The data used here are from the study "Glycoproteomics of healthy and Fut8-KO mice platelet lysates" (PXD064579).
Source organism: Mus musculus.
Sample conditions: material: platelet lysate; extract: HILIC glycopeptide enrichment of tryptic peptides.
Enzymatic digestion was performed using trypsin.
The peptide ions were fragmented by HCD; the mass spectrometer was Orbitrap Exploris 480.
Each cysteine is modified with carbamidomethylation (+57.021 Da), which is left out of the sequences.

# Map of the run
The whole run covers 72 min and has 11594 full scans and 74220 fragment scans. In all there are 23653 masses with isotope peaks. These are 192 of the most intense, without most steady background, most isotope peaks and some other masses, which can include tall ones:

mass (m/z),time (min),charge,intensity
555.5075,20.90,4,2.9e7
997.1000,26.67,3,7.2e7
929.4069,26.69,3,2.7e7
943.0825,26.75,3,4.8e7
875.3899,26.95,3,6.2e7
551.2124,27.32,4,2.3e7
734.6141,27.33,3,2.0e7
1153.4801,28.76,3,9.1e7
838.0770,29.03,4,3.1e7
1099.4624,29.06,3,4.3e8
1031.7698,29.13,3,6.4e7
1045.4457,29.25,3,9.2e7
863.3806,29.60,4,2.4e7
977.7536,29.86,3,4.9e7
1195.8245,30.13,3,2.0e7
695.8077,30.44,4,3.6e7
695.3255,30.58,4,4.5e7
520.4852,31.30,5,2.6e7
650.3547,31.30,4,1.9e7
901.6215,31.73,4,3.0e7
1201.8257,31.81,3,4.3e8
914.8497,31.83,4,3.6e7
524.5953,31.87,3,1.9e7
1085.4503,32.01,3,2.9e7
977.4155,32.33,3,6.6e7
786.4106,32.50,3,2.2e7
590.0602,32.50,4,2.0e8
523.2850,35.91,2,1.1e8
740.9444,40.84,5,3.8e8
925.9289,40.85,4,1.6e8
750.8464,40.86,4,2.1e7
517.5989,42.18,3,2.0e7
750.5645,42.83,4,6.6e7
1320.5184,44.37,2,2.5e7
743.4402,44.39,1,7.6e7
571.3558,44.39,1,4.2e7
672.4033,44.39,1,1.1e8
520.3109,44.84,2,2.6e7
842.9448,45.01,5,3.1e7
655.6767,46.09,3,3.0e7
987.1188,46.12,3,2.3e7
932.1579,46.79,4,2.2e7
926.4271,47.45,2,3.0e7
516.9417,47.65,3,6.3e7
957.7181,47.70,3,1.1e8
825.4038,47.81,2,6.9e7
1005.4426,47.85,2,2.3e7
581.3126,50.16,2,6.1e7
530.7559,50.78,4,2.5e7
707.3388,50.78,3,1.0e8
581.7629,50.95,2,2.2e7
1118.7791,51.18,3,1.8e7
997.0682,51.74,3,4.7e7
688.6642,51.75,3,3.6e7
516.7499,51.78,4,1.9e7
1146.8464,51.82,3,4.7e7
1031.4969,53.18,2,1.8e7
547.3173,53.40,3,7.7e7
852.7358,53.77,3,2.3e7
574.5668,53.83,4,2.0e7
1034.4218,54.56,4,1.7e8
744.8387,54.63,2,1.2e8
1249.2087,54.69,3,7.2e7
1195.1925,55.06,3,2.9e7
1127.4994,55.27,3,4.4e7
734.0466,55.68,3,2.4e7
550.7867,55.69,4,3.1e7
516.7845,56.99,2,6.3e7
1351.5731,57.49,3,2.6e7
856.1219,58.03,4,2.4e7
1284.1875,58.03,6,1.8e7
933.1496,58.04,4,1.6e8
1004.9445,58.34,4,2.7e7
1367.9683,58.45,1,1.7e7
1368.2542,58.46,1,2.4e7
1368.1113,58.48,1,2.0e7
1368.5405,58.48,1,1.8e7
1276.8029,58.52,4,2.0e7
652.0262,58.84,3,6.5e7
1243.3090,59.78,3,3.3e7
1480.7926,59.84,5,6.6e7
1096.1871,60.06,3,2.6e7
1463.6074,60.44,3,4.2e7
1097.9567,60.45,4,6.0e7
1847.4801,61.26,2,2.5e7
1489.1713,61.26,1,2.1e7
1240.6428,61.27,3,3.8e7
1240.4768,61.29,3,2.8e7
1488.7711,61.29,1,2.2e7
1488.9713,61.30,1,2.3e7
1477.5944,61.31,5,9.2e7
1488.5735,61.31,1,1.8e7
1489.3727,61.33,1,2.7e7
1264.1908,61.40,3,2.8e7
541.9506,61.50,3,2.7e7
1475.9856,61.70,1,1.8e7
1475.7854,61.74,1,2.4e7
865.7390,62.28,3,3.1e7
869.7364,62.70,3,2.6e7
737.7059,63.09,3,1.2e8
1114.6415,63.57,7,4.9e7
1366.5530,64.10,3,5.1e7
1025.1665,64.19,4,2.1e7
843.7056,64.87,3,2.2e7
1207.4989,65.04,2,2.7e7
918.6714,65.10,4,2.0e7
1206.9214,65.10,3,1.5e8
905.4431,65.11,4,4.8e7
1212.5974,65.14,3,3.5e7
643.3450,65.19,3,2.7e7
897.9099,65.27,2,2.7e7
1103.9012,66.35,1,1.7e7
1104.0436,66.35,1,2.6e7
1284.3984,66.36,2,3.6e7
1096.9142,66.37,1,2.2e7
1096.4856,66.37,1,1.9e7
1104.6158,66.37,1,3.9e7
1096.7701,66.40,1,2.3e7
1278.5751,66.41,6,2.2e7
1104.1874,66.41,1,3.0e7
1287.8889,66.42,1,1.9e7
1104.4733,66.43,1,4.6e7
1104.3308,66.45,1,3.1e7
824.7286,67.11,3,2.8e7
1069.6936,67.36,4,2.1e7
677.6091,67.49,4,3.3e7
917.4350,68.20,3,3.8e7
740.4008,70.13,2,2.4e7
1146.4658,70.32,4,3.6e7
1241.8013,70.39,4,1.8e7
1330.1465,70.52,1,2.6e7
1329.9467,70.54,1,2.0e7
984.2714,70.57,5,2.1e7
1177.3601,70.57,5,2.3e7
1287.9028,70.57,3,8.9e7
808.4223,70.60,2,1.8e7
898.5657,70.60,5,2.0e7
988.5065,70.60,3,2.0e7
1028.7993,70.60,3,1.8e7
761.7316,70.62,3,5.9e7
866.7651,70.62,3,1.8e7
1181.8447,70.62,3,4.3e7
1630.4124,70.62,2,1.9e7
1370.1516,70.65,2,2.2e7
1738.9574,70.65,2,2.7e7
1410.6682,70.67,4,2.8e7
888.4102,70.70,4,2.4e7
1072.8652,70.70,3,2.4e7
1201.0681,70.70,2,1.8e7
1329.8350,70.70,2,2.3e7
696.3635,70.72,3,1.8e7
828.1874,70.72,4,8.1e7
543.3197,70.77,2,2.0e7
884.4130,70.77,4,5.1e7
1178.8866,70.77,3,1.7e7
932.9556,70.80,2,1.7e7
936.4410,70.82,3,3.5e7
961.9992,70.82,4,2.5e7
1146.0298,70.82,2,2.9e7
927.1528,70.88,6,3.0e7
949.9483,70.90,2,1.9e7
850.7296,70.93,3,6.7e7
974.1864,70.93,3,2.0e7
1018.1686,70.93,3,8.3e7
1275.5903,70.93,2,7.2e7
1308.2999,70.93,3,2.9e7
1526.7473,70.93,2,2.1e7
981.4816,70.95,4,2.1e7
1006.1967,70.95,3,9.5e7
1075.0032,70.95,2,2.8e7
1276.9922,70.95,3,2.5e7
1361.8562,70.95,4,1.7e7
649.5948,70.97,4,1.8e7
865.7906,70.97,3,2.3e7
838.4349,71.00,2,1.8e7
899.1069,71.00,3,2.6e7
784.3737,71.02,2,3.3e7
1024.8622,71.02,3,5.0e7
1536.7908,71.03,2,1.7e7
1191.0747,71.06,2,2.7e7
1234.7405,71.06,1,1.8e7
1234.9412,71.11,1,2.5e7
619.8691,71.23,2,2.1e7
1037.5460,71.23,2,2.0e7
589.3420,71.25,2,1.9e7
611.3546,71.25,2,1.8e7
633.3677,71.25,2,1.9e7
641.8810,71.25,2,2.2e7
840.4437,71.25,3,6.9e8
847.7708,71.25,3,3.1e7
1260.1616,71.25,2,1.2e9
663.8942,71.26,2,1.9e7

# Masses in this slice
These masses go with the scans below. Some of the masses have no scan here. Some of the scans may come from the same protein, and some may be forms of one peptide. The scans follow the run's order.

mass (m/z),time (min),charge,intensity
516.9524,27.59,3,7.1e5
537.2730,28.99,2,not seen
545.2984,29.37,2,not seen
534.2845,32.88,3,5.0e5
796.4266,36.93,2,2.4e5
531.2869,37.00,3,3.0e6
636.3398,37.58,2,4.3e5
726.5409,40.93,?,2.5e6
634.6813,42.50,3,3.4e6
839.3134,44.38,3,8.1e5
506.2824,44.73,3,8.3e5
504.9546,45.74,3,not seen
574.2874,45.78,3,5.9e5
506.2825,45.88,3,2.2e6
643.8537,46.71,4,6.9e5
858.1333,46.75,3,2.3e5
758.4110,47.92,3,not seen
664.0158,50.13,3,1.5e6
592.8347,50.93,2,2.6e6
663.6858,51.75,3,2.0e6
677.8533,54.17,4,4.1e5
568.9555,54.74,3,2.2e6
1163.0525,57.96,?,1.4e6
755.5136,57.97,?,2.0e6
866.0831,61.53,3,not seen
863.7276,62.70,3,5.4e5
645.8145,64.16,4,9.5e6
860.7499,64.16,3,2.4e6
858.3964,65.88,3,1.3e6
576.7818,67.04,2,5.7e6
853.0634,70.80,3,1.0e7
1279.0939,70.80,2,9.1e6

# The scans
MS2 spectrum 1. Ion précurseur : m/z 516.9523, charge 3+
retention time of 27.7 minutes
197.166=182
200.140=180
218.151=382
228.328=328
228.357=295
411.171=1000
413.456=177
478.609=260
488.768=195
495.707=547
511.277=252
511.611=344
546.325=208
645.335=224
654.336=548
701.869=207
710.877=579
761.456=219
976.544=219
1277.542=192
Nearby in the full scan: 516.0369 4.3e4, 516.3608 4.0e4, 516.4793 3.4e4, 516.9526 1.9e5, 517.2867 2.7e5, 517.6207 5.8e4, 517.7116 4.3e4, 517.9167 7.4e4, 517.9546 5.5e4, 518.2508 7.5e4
Sequence: KLEAMTNSKQSIAK (secure)
Source protein: Vinculin (Vcl, Q64727)
Ion assignments: y2-H2O = 200.14, y2 = 218.15, y9^2+ = 488.77, prec-NH3^3+ = 511.28, prec-NH3^3+ M+1 = 511.61, y5 = 546.33, y12-H2O^2+ = 645.34, y12^2+ = 654.34, b13^2+ = 701.87, y13^2+ = 710.88, y7 = 761.46, y9 = 976.54

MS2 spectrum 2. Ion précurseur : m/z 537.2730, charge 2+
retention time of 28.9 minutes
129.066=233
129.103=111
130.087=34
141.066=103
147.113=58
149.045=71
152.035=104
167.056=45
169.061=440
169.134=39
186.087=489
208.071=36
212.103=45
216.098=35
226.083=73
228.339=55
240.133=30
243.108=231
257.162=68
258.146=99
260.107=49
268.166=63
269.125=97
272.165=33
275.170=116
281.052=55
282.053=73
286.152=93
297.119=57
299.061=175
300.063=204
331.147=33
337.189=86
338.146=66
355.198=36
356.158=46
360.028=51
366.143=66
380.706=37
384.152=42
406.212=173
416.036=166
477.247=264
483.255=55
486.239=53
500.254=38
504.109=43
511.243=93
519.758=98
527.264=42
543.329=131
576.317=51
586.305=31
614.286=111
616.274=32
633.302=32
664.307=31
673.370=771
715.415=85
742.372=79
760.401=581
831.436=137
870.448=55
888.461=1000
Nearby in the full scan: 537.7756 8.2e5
Sequence: GQGASPVAMQK (secure)
Source protein: Vinculin (Vcl, Q64727)
Ion assignments: internal GA = 129.07, y1-H2O = 129.10, y1-NH3 = 130.09, y1 = 147.11, b2-NH3 = 169.06, b2 = 186.09, internal GAS = 216.10, b3-NH3 = 226.08, b3 = 243.11, y2-H2O = 257.16, y2-NH3 = 258.15, internal MQ = 260.11, internal PVA = 268.17, y2 = 275.17, b4-NH3 = 297.12, y6^2+ = 337.19, internal ASPV = 355.20, y7^2+ = 380.71, b5-NH3 = 384.15, y3 = 406.21, y4 = 477.25, y10-NH3^2+ = 500.25, internal PVAMQ = 527.26, y5 = 576.32, y6 = 673.37, y7 = 760.40, y8 = 831.44, y9-H2O = 870.45, y9 = 888.46

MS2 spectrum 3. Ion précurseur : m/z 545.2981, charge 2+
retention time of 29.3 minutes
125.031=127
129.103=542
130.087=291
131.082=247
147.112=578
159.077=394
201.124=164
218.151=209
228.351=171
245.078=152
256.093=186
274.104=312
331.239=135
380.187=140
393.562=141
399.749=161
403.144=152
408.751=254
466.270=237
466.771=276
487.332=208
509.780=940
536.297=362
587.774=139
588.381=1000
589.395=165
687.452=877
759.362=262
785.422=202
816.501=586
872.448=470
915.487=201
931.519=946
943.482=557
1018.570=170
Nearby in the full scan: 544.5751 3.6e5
Sequence: ASDEVTRLAK (secure)
Source protein: Vinculin (Vcl, Q64727)
Ion assignments: y1-H2O = 129.10, y1-NH3 = 130.09, a2 = 131.08, y1 = 147.11, b2 = 159.08, y2-NH3 = 201.12, y2 = 218.15, internal DE = 245.08, b3-H2O = 256.09, b3 = 274.10, y3 = 331.24, b7^2+ = 380.19, y7-H2O^2+ = 399.75, b4 = 403.14, y7^2+ = 408.75, y8^2+ = 466.27, y8^2+ M+1 = 466.77, y4 = 487.33, y9^2+ = 509.78, prec-H2O^2+ = 536.30, y5 = 588.38, y6 = 687.45, b7 = 759.36, y7 = 816.50, b8 = 872.45, a9 = 915.49, y8 = 931.52, b9 = 943.48, y9 = 1018.57

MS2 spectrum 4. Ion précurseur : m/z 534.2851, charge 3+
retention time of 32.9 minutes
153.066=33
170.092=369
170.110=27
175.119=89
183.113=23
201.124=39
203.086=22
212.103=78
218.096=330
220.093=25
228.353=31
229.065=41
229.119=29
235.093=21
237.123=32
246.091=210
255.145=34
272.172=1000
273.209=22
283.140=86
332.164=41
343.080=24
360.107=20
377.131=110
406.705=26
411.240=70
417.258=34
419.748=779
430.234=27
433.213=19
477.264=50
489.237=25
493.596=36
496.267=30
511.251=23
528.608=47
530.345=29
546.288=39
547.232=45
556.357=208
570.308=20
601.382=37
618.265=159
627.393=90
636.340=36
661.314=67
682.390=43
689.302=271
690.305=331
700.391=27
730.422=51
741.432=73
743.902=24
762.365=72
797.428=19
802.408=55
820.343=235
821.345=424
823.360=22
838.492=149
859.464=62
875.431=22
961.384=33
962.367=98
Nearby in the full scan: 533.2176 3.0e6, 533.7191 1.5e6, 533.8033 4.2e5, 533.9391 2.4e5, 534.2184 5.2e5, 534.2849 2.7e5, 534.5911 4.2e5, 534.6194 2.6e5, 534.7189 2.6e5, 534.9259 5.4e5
Sequence: NSKNQGIEEALKNR (probable)
Source protein: Vinculin (Vcl, Q64727)
Ion assignments: y1 = 175.12, y3 = 417.26, y7^2+ = 430.23, prec-NH3^3+ = 528.61, y4 = 530.35, y10-H2O^2+ = 570.31, y5 = 601.38, y11^2+ = 636.34, y12^2+ = 700.39, y6 = 730.42, y13^2+ = 743.90, y7 = 859.46
Another precursor seems to contribute: NMMAACDPR (2+), giving b2 = 246.09, y2 = 272.17, b3 = 377.13, y4 = 547.23, y5 = 618.27, y6 = 689.30, y7 = 820.34

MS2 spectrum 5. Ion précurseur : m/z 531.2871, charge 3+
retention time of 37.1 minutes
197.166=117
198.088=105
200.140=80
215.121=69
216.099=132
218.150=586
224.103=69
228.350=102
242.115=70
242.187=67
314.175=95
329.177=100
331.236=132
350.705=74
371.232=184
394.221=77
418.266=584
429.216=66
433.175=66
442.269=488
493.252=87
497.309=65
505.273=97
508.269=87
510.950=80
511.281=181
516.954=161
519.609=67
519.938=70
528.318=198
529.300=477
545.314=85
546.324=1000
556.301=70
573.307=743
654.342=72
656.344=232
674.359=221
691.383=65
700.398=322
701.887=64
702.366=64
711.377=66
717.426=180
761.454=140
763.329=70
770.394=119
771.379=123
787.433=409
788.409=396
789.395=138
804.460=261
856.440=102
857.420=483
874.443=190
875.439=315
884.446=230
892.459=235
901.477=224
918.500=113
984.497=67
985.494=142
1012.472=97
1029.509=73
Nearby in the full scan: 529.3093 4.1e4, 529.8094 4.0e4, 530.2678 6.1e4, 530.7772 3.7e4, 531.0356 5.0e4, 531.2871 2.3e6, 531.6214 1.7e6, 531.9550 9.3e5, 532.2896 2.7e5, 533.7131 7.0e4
Compared with scan 1, the neutral mass is about 43.00 Da heavier. Shared peaks include scan 1's y2 and y5. Moved by the same mass: scan 1's y7 to 804.46.
Sequence: KLEAMTNSK(+43.01)QSIAK (probable)
Source protein: Vinculin (Vcl, Q64727)
Ion assignments: internal TN-H2O = 198.09, y2-H2O = 200.14, internal TN = 216.10, y2 = 218.15, b2 = 242.19, internal LEA = 314.18, y3 = 331.24, y6-NH3^2+ = 350.71, b3 = 371.23, y7-NH3^2+ = 394.22, y4 = 418.27, b8-H2O^2+ = 429.22, internal EAMT = 433.18, b4 = 442.27, y5-H2O = 528.32, y5-NH3 = 529.30, a5 = 545.31, y5 = 546.32, b5 = 573.31, b6-H2O = 656.34, b6 = 674.36, y6-NH3 = 700.40, y6 = 717.43, b7-H2O = 770.39, b7-NH3 = 771.38, y7-NH3 = 787.43, b7 = 788.41, y7 = 804.46, b8-H2O = 857.42, b8 = 875.44, y8-NH3 = 901.48, y8 = 918.50, b9-NH3 = 1029.51

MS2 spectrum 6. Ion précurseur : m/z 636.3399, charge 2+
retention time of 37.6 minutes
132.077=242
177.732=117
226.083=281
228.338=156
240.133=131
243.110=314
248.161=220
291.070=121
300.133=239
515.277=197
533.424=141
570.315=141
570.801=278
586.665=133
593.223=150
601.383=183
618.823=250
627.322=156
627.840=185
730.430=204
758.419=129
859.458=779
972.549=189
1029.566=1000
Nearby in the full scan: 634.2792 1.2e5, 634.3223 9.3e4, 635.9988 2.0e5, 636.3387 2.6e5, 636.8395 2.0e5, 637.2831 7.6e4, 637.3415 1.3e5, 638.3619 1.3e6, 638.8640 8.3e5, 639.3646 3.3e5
Compared with scan 4, the neutral mass is about 329.17 Da lighter. Shared peaks include scan 4's y5, y6 and y7.
Sequence: NQGIEEALKNR (secure)
Source protein: Vinculin (Vcl, Q64727)
Ion assignments: b2-NH3 = 226.08, b2 = 243.11, b3 = 300.13, y10-H2O^2+ = 570.32, y10-NH3^2+ = 570.80, y5 = 601.38, prec-H2O^2+ = 627.32, prec-NH3^2+ = 627.84, y6 = 730.43, y7 = 859.46, y8 = 972.55, y9 = 1029.57

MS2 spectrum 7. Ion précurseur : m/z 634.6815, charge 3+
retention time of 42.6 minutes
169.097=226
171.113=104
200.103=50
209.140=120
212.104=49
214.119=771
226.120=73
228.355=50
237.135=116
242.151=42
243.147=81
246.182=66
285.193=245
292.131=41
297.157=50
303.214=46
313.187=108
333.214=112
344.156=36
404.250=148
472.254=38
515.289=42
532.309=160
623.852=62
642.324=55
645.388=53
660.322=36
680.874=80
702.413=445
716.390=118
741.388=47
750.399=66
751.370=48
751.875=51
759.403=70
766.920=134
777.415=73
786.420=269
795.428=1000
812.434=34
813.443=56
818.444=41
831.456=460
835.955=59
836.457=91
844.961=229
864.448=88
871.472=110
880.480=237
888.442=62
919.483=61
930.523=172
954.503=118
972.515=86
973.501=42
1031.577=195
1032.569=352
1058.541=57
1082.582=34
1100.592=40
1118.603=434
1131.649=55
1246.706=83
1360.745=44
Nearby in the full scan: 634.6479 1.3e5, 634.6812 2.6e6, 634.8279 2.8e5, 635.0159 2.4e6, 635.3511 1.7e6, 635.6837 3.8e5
Sequence: AAAVGTANKSTVEGIQASVK (secure)
Source protein: Vinculin (Vcl, Q64727)
Ion assignments: internal AV = 171.11, internal QA = 200.10, b3 = 214.12, internal IQ = 242.15, internal NK = 243.15, y2 = 246.18, a4 = 285.19, b4 = 313.19, y3 = 333.21, internal GTAN = 344.16, y4 = 404.25, y5-NH3 = 515.29, y5 = 532.31, y12^2+ = 623.85, y6 = 645.39, y13^2+ = 680.87, y7 = 702.41, y14^2+ = 716.39, b16-NH3^2+ = 741.39, y15^2+ = 766.92, y16-H2O^2+ = 786.42, y16^2+ = 795.43, y8-H2O = 813.44, y8 = 831.46, y17-H2O^2+ = 835.96, y17-NH3^2+ = 836.46, y17^2+ = 844.96, b10 = 871.47, y18^2+ = 880.48, y9 = 930.52, b11-H2O = 954.50, b11 = 972.52, y10 = 1031.58, y11-H2O = 1100.59, y11 = 1118.60, y12 = 1246.71, y13 = 1360.75

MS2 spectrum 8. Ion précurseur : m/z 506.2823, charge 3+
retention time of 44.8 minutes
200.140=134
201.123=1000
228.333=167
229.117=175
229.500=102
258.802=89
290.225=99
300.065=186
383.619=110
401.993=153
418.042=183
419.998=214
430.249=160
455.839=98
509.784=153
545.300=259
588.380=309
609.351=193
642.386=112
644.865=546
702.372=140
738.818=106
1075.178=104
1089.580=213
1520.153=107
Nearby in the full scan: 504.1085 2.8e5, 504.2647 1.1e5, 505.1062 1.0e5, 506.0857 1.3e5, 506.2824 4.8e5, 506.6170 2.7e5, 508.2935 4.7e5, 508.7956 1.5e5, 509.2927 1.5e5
Sequence: DIAKASDEVTRLAK (probable)
Source protein: Vinculin (Vcl, Q64727)
Ion assignments: y2-H2O = 200.14, a2 = 201.12, b2 = 229.12, y12^3+ = 430.25, y9^2+ = 509.78, y10^2+ = 545.30, y5 = 588.38, y11^2+ = 609.35, y12^2+ = 644.87, y10 = 1089.58

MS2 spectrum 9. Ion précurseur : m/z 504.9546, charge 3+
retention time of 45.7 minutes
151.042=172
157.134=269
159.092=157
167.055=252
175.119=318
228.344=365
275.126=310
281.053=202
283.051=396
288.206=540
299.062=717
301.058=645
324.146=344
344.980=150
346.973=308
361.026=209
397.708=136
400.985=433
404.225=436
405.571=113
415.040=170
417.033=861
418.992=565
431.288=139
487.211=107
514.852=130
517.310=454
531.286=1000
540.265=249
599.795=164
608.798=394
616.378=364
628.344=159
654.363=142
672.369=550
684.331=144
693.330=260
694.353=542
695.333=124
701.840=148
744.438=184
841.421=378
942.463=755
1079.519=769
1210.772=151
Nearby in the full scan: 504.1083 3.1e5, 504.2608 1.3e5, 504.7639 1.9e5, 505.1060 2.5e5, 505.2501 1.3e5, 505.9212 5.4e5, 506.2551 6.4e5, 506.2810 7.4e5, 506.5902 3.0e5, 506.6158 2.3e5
Sequence: TARELTPQVISAAR (probable)
Source protein: Vinculin (Vcl, Q64727)
Ion assignments: y1 = 175.12, y4 = 404.23, y5 = 517.31, y6 = 616.38, b6-H2O = 654.36, b6 = 672.37, y7 = 744.44

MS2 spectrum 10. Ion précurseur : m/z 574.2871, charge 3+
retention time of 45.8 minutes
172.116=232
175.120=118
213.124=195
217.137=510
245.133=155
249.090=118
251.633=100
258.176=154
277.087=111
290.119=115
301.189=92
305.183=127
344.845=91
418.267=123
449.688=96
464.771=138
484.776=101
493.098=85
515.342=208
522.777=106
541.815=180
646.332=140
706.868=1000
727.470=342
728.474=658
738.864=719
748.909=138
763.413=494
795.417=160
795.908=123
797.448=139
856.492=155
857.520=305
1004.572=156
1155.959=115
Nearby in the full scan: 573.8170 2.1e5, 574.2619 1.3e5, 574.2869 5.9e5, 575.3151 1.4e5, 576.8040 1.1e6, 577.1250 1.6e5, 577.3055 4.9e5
Sequence: MLGQM(+15.99)TDQVADLRAR (probable)
Source protein: Vinculin (Vcl, Q64727)
Ion assignments: y1 = 175.12, a2 = 217.14, b2 = 245.13, y4^2+ = 258.18, y8^2+ = 464.77, y4 = 515.34, y11^2+ = 646.33, y13-CH4SO^2+ = 706.87, y13^2+ = 738.86, y14-CH4SO^2+ = 763.41, y14^2+ = 795.42
Another precursor seems to contribute: AAM(+15.99)EPIVISAK (2+), giving b3 = 290.12, y3 = 305.18, y4 = 418.27, y7 = 727.47

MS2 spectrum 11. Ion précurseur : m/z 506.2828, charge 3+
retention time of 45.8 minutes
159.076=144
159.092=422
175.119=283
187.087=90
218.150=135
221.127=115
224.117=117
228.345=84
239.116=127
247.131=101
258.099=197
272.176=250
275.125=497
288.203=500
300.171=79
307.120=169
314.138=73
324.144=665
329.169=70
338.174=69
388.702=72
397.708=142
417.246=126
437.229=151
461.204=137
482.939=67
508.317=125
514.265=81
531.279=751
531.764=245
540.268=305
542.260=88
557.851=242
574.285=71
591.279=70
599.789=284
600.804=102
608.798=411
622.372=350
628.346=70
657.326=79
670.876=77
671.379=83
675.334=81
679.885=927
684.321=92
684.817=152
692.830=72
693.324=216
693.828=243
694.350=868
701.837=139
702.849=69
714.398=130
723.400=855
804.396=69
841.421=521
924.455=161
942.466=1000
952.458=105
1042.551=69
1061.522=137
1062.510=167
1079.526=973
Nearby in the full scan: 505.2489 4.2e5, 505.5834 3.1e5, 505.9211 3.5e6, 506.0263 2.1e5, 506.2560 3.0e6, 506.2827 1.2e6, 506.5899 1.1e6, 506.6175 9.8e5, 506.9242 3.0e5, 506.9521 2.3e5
Against scan 3, this peptide measures about 427.24 Da heavier. Recurring here: scan 3's b2 and y2. Shifted by that mass, divided by the ion's charge: scan 3's y7^2+ to 622.37 (y11^2+ here), y8^2+ to 679.89 (y12^2+ here), y9^2+ to 723.40 (y13^2+ here).
Sequence: ASDEVTRLAKEVAK (secure)
Source protein: Vinculin (Vcl, Q64727)
Ion assignments: b2 = 159.08, y2 = 218.15, y9^2+ = 508.32, y10^2+ = 557.85, y11^2+ = 622.37, y12-H2O^2+ = 670.88, y12-NH3^2+ = 671.38, y12^2+ = 679.89, y13-H2O^2+ = 714.40, y13^2+ = 723.40

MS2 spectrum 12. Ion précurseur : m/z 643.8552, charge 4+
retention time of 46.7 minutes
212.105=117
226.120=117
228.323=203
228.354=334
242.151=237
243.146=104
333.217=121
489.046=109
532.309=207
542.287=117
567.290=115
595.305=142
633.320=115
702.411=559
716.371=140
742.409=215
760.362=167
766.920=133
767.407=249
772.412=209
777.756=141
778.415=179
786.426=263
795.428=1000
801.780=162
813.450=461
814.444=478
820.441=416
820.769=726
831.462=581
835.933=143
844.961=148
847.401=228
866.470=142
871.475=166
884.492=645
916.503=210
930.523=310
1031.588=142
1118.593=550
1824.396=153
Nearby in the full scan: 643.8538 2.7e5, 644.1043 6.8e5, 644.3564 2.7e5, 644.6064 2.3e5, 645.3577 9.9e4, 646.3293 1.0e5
Compared with scan 7, this peptide measures about 670.37 Da heavier. Recurring here: scan 7's y7, y8, y9, y10, y11, y15^2+, y16^2+ and y17^2+. Moved by the same mass: scan 7's b3 to 884.49 (b10 here).
Sequence: LGATAEKAAAVGTANKSTVEGIQASVK (secure)
Source protein: Vinculin (Vcl, Q64727)
Ion assignments: b3 = 242.15, internal NK = 243.15, y3 = 333.22, y5 = 532.31, y7 = 702.41, b8 = 742.41, y15^2+ = 766.92, y24^3+ = 777.76, y16-H2O^2+ = 786.43, y16^2+ = 795.43, b9 = 813.45, y8-NH3 = 814.44, y26^3+ = 820.44, y26^3+ M+1 = 820.77, y8 = 831.46, y17^2+ = 844.96, b10-H2O = 866.47, b19^2+ = 871.48, b10 = 884.49, y9 = 930.52, y10 = 1031.59, y11 = 1118.59

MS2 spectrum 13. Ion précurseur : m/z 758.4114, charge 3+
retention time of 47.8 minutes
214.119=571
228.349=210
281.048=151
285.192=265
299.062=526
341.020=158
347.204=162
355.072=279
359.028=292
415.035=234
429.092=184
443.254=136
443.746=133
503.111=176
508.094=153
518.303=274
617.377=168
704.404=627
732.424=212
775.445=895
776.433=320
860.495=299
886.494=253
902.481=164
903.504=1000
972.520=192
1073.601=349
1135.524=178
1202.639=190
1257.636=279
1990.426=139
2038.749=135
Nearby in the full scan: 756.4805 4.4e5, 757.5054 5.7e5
Relative to scan 7, this peptide measures about 371.19 Da heavier. Shared peaks include that scan's b3 and b11. Shifted by that mass: that scan's y2 to 617.38 (y5 here), y3 to 704.40 (y6 here), y4 to 775.45 (y7 here), y5 to 903.50 (y8 here), y7 to 1073.60 (y10 here).
Sequence: AAAVGTANKSTVEGIQASVK(+43.01)TAR (probable)
Source protein: Vinculin (Vcl, Q64727)
Ion assignments: b3 = 214.12, y3 = 347.20, y8-H2O^2+ = 443.25, y8-NH3^2+ = 443.75, y4 = 518.30, y5 = 617.38, y6 = 704.40, y7 = 775.45, y8 = 903.50, b11 = 972.52, y10 = 1073.60, y11 = 1202.64, b14 = 1257.64

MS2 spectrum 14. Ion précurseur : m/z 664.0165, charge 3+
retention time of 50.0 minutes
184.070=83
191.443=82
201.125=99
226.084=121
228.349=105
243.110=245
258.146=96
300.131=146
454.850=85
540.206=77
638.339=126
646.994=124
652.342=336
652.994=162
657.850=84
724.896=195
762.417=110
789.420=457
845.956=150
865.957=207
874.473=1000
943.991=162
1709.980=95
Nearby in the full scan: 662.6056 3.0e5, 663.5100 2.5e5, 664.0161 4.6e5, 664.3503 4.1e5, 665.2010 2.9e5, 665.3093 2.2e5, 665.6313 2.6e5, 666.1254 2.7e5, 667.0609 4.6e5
Sequence: NQGIEEALKNRNFTVEK (probable)
Source protein: Vinculin (Vcl, Q64727)
Ion assignments: internal TV = 201.13, b2-NH3 = 226.08, b2 = 243.11, y2-H2O = 258.15, b3 = 300.13, y12^2+ = 724.90, y13^2+ = 789.42, y14^2+ = 845.96, y15-NH3^2+ = 865.96, y15^2+ = 874.47

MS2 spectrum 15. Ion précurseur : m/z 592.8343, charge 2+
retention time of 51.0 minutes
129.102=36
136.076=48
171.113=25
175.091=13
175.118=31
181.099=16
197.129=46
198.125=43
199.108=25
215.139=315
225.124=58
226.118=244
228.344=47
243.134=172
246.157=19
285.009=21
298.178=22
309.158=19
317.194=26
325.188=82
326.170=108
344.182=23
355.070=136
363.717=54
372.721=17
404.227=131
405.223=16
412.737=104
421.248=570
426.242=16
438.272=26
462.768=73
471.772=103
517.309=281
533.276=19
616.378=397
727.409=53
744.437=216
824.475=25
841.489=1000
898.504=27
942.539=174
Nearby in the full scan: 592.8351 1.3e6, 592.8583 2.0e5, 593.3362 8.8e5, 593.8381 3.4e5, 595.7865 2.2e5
Relative to scan 9, the neutral mass is about 328.19 Da lighter. Recurring here: that scan's y1, y4, y5, y6 and y7. Moved by the same mass: that scan's b6 to 344.18 (b3 here).
Sequence: ELTPQVISAAR (secure)
Source protein: Vinculin (Vcl, Q64727)
Ion assignments: internal TP-CO = 171.11, y1 = 175.12, internal TP-H2O = 181.10, internal PQ-CO = 198.13, internal TP = 199.11, a2 = 215.14, b2-H2O = 225.12, internal PQ = 226.12, b2 = 243.13, y2 = 246.16, y3 = 317.19, internal PQV = 325.19, b3-H2O = 326.17, b3 = 344.18, y7-H2O^2+ = 363.72, y7^2+ = 372.72, y4 = 404.23, y8-NH3^2+ = 412.74, y8^2+ = 421.25, internal PQVI = 438.27, y9-H2O^2+ = 462.77, y9^2+ = 471.77, y5 = 517.31, y6 = 616.38, y7-NH3 = 727.41, y7 = 744.44, y8 = 841.49, y9 = 942.54

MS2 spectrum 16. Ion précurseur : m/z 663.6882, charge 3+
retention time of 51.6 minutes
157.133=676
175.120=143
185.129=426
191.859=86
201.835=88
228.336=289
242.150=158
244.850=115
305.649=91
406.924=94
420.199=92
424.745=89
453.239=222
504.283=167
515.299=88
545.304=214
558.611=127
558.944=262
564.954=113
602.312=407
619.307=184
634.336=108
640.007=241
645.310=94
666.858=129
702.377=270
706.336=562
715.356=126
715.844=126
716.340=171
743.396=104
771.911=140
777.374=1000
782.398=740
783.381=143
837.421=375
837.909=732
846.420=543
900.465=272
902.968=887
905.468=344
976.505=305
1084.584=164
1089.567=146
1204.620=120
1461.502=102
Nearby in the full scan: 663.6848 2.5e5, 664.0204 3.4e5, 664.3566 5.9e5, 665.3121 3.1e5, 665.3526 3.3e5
Sequence: ALIQCAKDIAKASDEVTR (secure)
Source protein: Vinculin (Vcl, Q64727)
Ion assignments: a2 = 157.13, y1 = 175.12, b2 = 185.13, internal IQ = 242.15, y8^2+ = 453.24, y4 = 504.28, y10^2+ = 545.30, y16^3+ = 602.31, y5 = 619.31, y17^3+ = 640.01, y12^2+ = 666.86, y13^2+ = 702.38, y6 = 706.34, b14^2+ = 743.40, y7 = 777.37, y14^2+ = 782.40, y15-H2O^2+ = 837.42, y15-NH3^2+ = 837.91, y15^2+ = 846.42, b8 = 900.47, y16^2+ = 902.97, y8 = 905.47, y9 = 976.51, b10 = 1084.58, y11 = 1204.62

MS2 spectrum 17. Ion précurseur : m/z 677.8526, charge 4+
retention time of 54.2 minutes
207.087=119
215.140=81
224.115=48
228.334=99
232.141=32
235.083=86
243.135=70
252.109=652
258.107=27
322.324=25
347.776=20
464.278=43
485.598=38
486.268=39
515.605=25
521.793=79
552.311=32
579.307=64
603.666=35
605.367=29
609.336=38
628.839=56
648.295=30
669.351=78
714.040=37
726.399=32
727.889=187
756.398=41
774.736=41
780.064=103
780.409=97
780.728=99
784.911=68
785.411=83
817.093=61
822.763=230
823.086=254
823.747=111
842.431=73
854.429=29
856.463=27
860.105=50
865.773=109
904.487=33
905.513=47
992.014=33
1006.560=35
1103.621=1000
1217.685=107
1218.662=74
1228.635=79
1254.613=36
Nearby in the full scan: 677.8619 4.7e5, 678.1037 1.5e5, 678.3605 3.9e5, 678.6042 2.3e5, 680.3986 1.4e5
Sequence: IEQAQRWIDNPTVDDRGVGQAAIR (secure)
Source protein: Vinculin (Vcl, Q64727)
Ion assignments: a2 = 215.14, b2 = 243.14, y9^2+ = 464.28, y14^3+ = 485.60, y10^2+ = 521.79, y11^2+ = 579.31, y12^2+ = 628.84, b6 = 726.40, y14^2+ = 727.89, y20^3+ = 756.40, y21^3+ = 780.06, y15^2+ = 784.91, y15^2+ M+1 = 785.41, y22^3+ = 822.76, y16^2+ = 842.43, y23^3+ = 865.77, y18^2+ = 992.01, b10 = 1254.61

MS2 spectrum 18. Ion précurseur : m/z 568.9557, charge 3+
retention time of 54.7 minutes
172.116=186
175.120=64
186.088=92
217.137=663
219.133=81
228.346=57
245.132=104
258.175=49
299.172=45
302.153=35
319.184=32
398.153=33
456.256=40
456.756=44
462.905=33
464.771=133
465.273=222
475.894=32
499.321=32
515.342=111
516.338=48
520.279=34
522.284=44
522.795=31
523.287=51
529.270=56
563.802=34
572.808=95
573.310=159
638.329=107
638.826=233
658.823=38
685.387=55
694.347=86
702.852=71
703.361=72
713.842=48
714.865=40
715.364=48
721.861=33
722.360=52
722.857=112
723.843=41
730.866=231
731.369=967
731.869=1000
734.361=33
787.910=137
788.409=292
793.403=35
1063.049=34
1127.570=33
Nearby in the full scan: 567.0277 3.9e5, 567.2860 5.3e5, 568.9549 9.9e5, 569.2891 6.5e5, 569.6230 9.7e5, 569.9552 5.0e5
Relative to scan 10, this peptide measures about 15.99 Da lighter. The peaks in common include scan 10's b2, y1, y4, y4^2+ and y8^2+. Moved by the same mass, divided by the ion's charge: scan 10's y11^2+ to 638.33, y13^2+ to 730.87.
Sequence: MLGQMTDQVADLRAR (secure)
Source protein: Vinculin (Vcl, Q64727)
Ion assignments: y1 = 175.12, a2 = 217.14, b2 = 245.13, y4^2+ = 258.18, internal LGQ = 299.17, b3 = 302.15, y8-NH3^2+ = 456.26, y8-NH3^2+ M+1 = 456.76, y8^2+ = 464.77, y4 = 515.34, y9^2+ = 522.28, y10-H2O^2+ = 563.80, y10^2+ = 572.81, y11^2+ = 638.33, y13-H2O^2+ = 721.86, y13-NH3^2+ = 722.36, y13^2+ = 730.87

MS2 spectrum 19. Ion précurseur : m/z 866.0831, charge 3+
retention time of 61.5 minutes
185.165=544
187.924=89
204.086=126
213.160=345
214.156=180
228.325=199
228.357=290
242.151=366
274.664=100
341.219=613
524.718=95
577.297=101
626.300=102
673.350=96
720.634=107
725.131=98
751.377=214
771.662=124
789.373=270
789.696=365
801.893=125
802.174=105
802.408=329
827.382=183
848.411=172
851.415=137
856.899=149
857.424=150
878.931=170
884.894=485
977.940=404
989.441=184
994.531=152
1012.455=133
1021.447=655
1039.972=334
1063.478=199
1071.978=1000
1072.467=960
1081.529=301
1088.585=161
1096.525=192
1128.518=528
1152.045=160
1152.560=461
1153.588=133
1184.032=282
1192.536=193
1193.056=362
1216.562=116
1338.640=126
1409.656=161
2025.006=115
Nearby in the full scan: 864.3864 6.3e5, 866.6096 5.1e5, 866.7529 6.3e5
Sequence: VLQLTSWDEDAWASKDTEAM(+15.99)KR (secure)
Source protein: Vinculin (Vcl, Q64727)
Ion assignments: a2 = 185.17, b2 = 213.16, internal LQ-CO = 214.16, internal LQ = 242.15, b3 = 341.22, y6 = 751.38, y7-CH4SO = 802.41, y14^2+ = 827.38, b15-NH3^2+ = 857.42, y15^2+ = 884.89, y16^2+ = 977.94, y17-H2O^2+ = 1012.46, y17^2+ = 1021.45, y18-CH4SO^2+ = 1039.97, y18-NH3^2+ = 1063.48, y18^2+ = 1071.98, y9 = 1081.53, y19^2+ = 1128.52, y10 = 1152.56, y20-NH3^2+ = 1184.03, y20^2+ = 1192.54, y11 = 1338.64, y12 = 1409.66

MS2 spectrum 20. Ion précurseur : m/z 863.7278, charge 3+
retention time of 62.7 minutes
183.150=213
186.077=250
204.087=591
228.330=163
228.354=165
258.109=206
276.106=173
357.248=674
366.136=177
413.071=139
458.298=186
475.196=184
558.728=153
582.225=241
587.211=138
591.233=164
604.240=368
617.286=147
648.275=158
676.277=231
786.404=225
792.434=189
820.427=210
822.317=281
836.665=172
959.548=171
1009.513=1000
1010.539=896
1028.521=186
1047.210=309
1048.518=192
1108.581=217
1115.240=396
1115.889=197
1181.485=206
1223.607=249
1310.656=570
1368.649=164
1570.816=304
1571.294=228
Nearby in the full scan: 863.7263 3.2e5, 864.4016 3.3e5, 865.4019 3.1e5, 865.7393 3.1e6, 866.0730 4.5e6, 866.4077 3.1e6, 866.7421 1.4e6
Sequence: AQM(+15.99)QEAM(+15.99)TQEVSDVFSDTTTPIK (probable)
Source protein: Vinculin (Vcl, Q64727)
Ion assignments: y3 = 357.25, y4 = 458.30, b4 = 475.20, b5-NH3 = 587.21, b5 = 604.24, b7 = 822.32, y9 = 1009.51, y10 = 1108.58, y11 = 1223.61, y12 = 1310.66

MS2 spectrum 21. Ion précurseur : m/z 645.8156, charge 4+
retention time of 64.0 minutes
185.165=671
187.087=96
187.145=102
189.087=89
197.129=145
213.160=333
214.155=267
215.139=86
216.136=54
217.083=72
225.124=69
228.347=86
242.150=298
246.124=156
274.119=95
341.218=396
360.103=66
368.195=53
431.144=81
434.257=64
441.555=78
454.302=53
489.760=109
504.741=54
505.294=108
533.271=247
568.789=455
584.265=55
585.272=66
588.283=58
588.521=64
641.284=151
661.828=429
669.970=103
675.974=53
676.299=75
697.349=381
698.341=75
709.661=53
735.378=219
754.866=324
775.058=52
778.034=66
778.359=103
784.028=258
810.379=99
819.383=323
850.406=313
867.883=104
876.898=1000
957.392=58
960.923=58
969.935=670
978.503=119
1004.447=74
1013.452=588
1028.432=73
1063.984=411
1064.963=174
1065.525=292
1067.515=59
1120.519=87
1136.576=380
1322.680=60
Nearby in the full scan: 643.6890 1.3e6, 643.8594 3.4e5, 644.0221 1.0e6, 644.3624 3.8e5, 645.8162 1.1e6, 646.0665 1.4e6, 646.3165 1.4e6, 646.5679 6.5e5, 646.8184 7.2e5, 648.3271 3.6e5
Relative to scan 19, this peptide measures about 15.99 Da lighter. The peaks in common include that scan's b2 and b3. Moved by the same mass, divided by the ion's charge: scan 19's y6 to 735.38, y9 to 1065.53, y10 to 1136.58, y14^2+ to 819.38, y15^2+ to 876.90.
Sequence: VLQLTSWDEDAWASKDTEAMKR (secure)
Source protein: Vinculin (Vcl, Q64727)
Ion assignments: a2 = 185.17, internal LT-CO = 187.15, internal TS = 189.09, internal LT-H2O = 197.13, b2 = 213.16, internal LQ-CO = 214.16, internal LT = 215.14, internal SK = 216.14, internal DT = 217.08, internal LQ = 242.15, internal SW-CO = 246.12, internal SW = 274.12, b3 = 341.22, internal DED = 360.10, y6^2+ = 368.20, internal DEDA = 431.14, y3 = 434.26, y11^3+ = 441.56, b4 = 454.30, y8^2+ = 489.76, y4 = 505.29, y9^2+ = 533.27, y10^2+ = 568.79, y11^2+ = 661.83, y17^3+ = 675.97, y12^2+ = 697.35, y18^3+ = 709.66, y6 = 735.38, y13^2+ = 754.87, y14-H2O^2+ = 810.38, y14^2+ = 819.38, y7 = 850.41, y15-H2O^2+ = 867.88, y15^2+ = 876.90, y16-H2O^2+ = 960.92, y16^2+ = 969.94, y8 = 978.50, y17-H2O^2+ = 1004.45, y17^2+ = 1013.45, y18^2+ = 1063.98, y9 = 1065.53, y19^2+ = 1120.52, y10 = 1136.58

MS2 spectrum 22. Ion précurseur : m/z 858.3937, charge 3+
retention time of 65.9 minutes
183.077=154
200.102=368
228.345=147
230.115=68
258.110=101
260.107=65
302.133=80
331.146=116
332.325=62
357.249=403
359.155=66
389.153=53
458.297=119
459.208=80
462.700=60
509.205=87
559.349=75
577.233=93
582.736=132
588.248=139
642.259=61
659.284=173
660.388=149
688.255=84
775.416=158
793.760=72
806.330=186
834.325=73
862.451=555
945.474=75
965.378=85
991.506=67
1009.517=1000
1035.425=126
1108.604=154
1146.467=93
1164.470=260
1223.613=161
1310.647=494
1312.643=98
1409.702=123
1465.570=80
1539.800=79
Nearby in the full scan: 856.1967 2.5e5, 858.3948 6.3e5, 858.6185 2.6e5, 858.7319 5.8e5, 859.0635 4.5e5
Compared with scan 20, this peptide measures about 16.00 Da lighter. The peaks in common include that scan's y3, y4, y9, y10, y11 and y12. Shifted by that mass: scan 20's b5 to 588.25, b7 to 806.33.
Sequence: AQMQEAM(+15.99)TQEVSDVFSDTTTPIK (secure)
Source protein: Vinculin (Vcl, Q64727)
Ion assignments: b2-NH3 = 183.08, b2 = 200.10, internal TQ = 230.12, internal QE = 258.11, internal QM = 260.11, internal VSD = 302.13, b3 = 331.15, y3 = 357.25, internal TQE = 359.16, y4 = 458.30, b4 = 459.21, y5 = 559.35, b5 = 588.25, b6-NH3 = 642.26, b6 = 659.28, y6 = 660.39, y7 = 775.42, b7 = 806.33, y8 = 862.45, y9-H2O = 991.51, y9 = 1009.52, b9 = 1035.43, y10 = 1108.60, b10-H2O = 1146.47, b10 = 1164.47, y11 = 1223.61, y12 = 1310.65, y13 = 1409.70, b13 = 1465.57

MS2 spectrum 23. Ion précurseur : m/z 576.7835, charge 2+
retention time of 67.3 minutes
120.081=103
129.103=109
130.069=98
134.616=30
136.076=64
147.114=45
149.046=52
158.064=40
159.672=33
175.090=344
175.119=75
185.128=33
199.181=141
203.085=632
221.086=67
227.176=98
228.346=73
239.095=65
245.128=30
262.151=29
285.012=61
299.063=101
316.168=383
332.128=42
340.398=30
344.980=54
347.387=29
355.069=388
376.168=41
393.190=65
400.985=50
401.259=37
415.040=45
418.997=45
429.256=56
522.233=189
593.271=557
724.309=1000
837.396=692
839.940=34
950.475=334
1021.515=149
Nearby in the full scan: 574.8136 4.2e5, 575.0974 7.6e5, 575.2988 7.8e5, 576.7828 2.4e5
Sequence: MALLMAEMSR (secure)
Source protein: Vinculin (Vcl, Q64727)
Ion assignments: a2 = 175.09, y1 = 175.12, internal AL = 185.13, internal LL-CO = 199.18, b2 = 203.09, internal LL = 227.18, y2-NH3 = 245.13, y2 = 262.15, b3 = 316.17, internal MAE = 332.13, y3-NH3 = 376.17, y3 = 393.19, a4 = 401.26, b4 = 429.26, y4 = 522.23, y5 = 593.27, y6 = 724.31, y7 = 837.40, y8 = 950.48, y9 = 1021.52

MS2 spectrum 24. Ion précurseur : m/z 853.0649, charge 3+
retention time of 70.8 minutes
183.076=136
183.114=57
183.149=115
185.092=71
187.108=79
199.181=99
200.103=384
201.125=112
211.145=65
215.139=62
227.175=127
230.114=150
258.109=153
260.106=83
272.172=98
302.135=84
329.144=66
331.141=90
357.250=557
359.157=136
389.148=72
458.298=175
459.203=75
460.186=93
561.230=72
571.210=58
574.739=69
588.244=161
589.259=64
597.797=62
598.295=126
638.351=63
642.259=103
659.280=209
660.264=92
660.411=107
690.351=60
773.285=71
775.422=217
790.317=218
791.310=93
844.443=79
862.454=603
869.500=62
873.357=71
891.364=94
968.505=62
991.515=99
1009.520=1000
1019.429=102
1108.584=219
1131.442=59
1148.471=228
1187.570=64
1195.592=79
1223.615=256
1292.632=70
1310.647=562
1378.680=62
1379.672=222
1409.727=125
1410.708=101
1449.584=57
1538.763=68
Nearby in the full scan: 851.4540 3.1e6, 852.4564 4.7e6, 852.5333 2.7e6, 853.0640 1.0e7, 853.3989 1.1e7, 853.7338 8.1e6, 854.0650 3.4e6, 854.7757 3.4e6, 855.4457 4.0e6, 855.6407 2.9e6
Compared with scan 22, this peptide measures about 15.99 Da lighter. Shared peaks include that scan's y4, y7, y8, y9, y10, y11, y12 and y13. Moved by the same mass: that scan's b9 to 1019.43, b10 to 1148.47, b13 to 1449.58.
Sequence: AQMQEAMTQEVSDVFSDTTTPIK (secure)
Source protein: Vinculin (Vcl, Q64727)
Ion assignments: b2-NH3 = 183.08, internal PI-CO = 183.15, internal VS = 187.11, b2 = 200.10, internal PI = 211.15, internal TQ = 230.11, internal QE = 258.11, internal QM = 260.11, internal VSD = 302.14, internal QEA = 329.14, b3 = 331.14, y3 = 357.25, internal TQE = 359.16, internal MQE = 389.15, y4 = 458.30, b4 = 459.20, internal MQEA = 460.19, b5-NH3 = 571.21, b5 = 588.24, b6-NH3 = 642.26, b6 = 659.28, b7-NH3 = 773.29, y7 = 775.42, b7 = 790.32, y8-H2O = 844.44, y8 = 862.45, b8-H2O = 873.36, b8 = 891.36, y9-H2O = 991.52, y9 = 1009.52, b9 = 1019.43, y10 = 1108.58, b10-NH3 = 1131.44, b10 = 1148.47, y11 = 1223.62, y12-H2O = 1292.63, y12 = 1310.65, y13 = 1409.73, b13 = 1449.58, y14 = 1538.76

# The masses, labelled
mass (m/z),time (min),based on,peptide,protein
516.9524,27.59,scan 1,KLEAMTNSKQSIAK,Vcl
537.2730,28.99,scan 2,GQGASPVAMQK,Vcl
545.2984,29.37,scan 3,ASDEVTRLAK,Vcl
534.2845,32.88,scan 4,NSKNQGIEEALKNR,Vcl
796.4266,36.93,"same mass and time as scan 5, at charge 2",KLEAMTNSK(+43.01)QSIAK,Vcl
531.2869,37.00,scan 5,KLEAMTNSK(+43.01)QSIAK,Vcl
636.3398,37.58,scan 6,NQGIEEALKNR,Vcl
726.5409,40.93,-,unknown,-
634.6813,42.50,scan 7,AAAVGTANKSTVEGIQASVK,Vcl
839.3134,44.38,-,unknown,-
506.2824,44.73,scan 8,DIAKASDEVTRLAK,Vcl
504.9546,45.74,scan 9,TARELTPQVISAAR,Vcl
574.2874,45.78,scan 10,MLGQM(+15.99)TDQVADLRAR,Vcl
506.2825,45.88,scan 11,ASDEVTRLAKEVAK,Vcl
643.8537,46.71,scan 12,LGATAEKAAAVGTANKSTVEGIQASVK,Vcl
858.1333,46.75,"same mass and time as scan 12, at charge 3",LGATAEKAAAVGTANKSTVEGIQASVK,Vcl
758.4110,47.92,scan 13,AAAVGTANKSTVEGIQASVK(+43.01)TAR,Vcl
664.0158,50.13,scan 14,NQGIEEALKNRNFTVEK,Vcl
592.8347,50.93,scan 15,ELTPQVISAAR,Vcl
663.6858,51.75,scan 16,ALIQCAKDIAKASDEVTR,Vcl
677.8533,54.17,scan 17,IEQAQRWIDNPTVDDRGVGQAAIR,Vcl
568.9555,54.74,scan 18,MLGQMTDQVADLRAR,Vcl
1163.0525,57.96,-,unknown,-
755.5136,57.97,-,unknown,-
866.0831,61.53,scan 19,VLQLTSWDEDAWASKDTEAM(+15.99)KR,Vcl
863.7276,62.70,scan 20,AQM(+15.99)QEAM(+15.99)TQEVSDVFSDTTTPIK,Vcl
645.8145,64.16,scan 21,VLQLTSWDEDAWASKDTEAMKR,Vcl
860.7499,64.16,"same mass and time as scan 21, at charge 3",VLQLTSWDEDAWASKDTEAMKR,Vcl
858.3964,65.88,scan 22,AQMQEAM(+15.99)TQEVSDVFSDTTTPIK,Vcl
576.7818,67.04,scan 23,MALLMAEMSR,Vcl
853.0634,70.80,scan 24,AQMQEAMTQEVSDVFSDTTTPIK,Vcl
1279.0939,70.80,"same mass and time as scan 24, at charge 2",AQMQEAMTQEVSDVFSDTTTPIK,Vcl

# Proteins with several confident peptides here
- Scans 1, 2, 3, 4, 5, 6, 7, 8, 9, 10, 11, 12, 13, 14, 15, 16, 17, 18, 19, 20, 21, 22, 23 and 24: 19 peptides of Vinculin (Vcl, Q64727). These scans cover residues 217-236, 247-268, 327-352, 373-386, 497-520, 585-607, 640-680, 926-935 and 946-970 of its 1066 residues.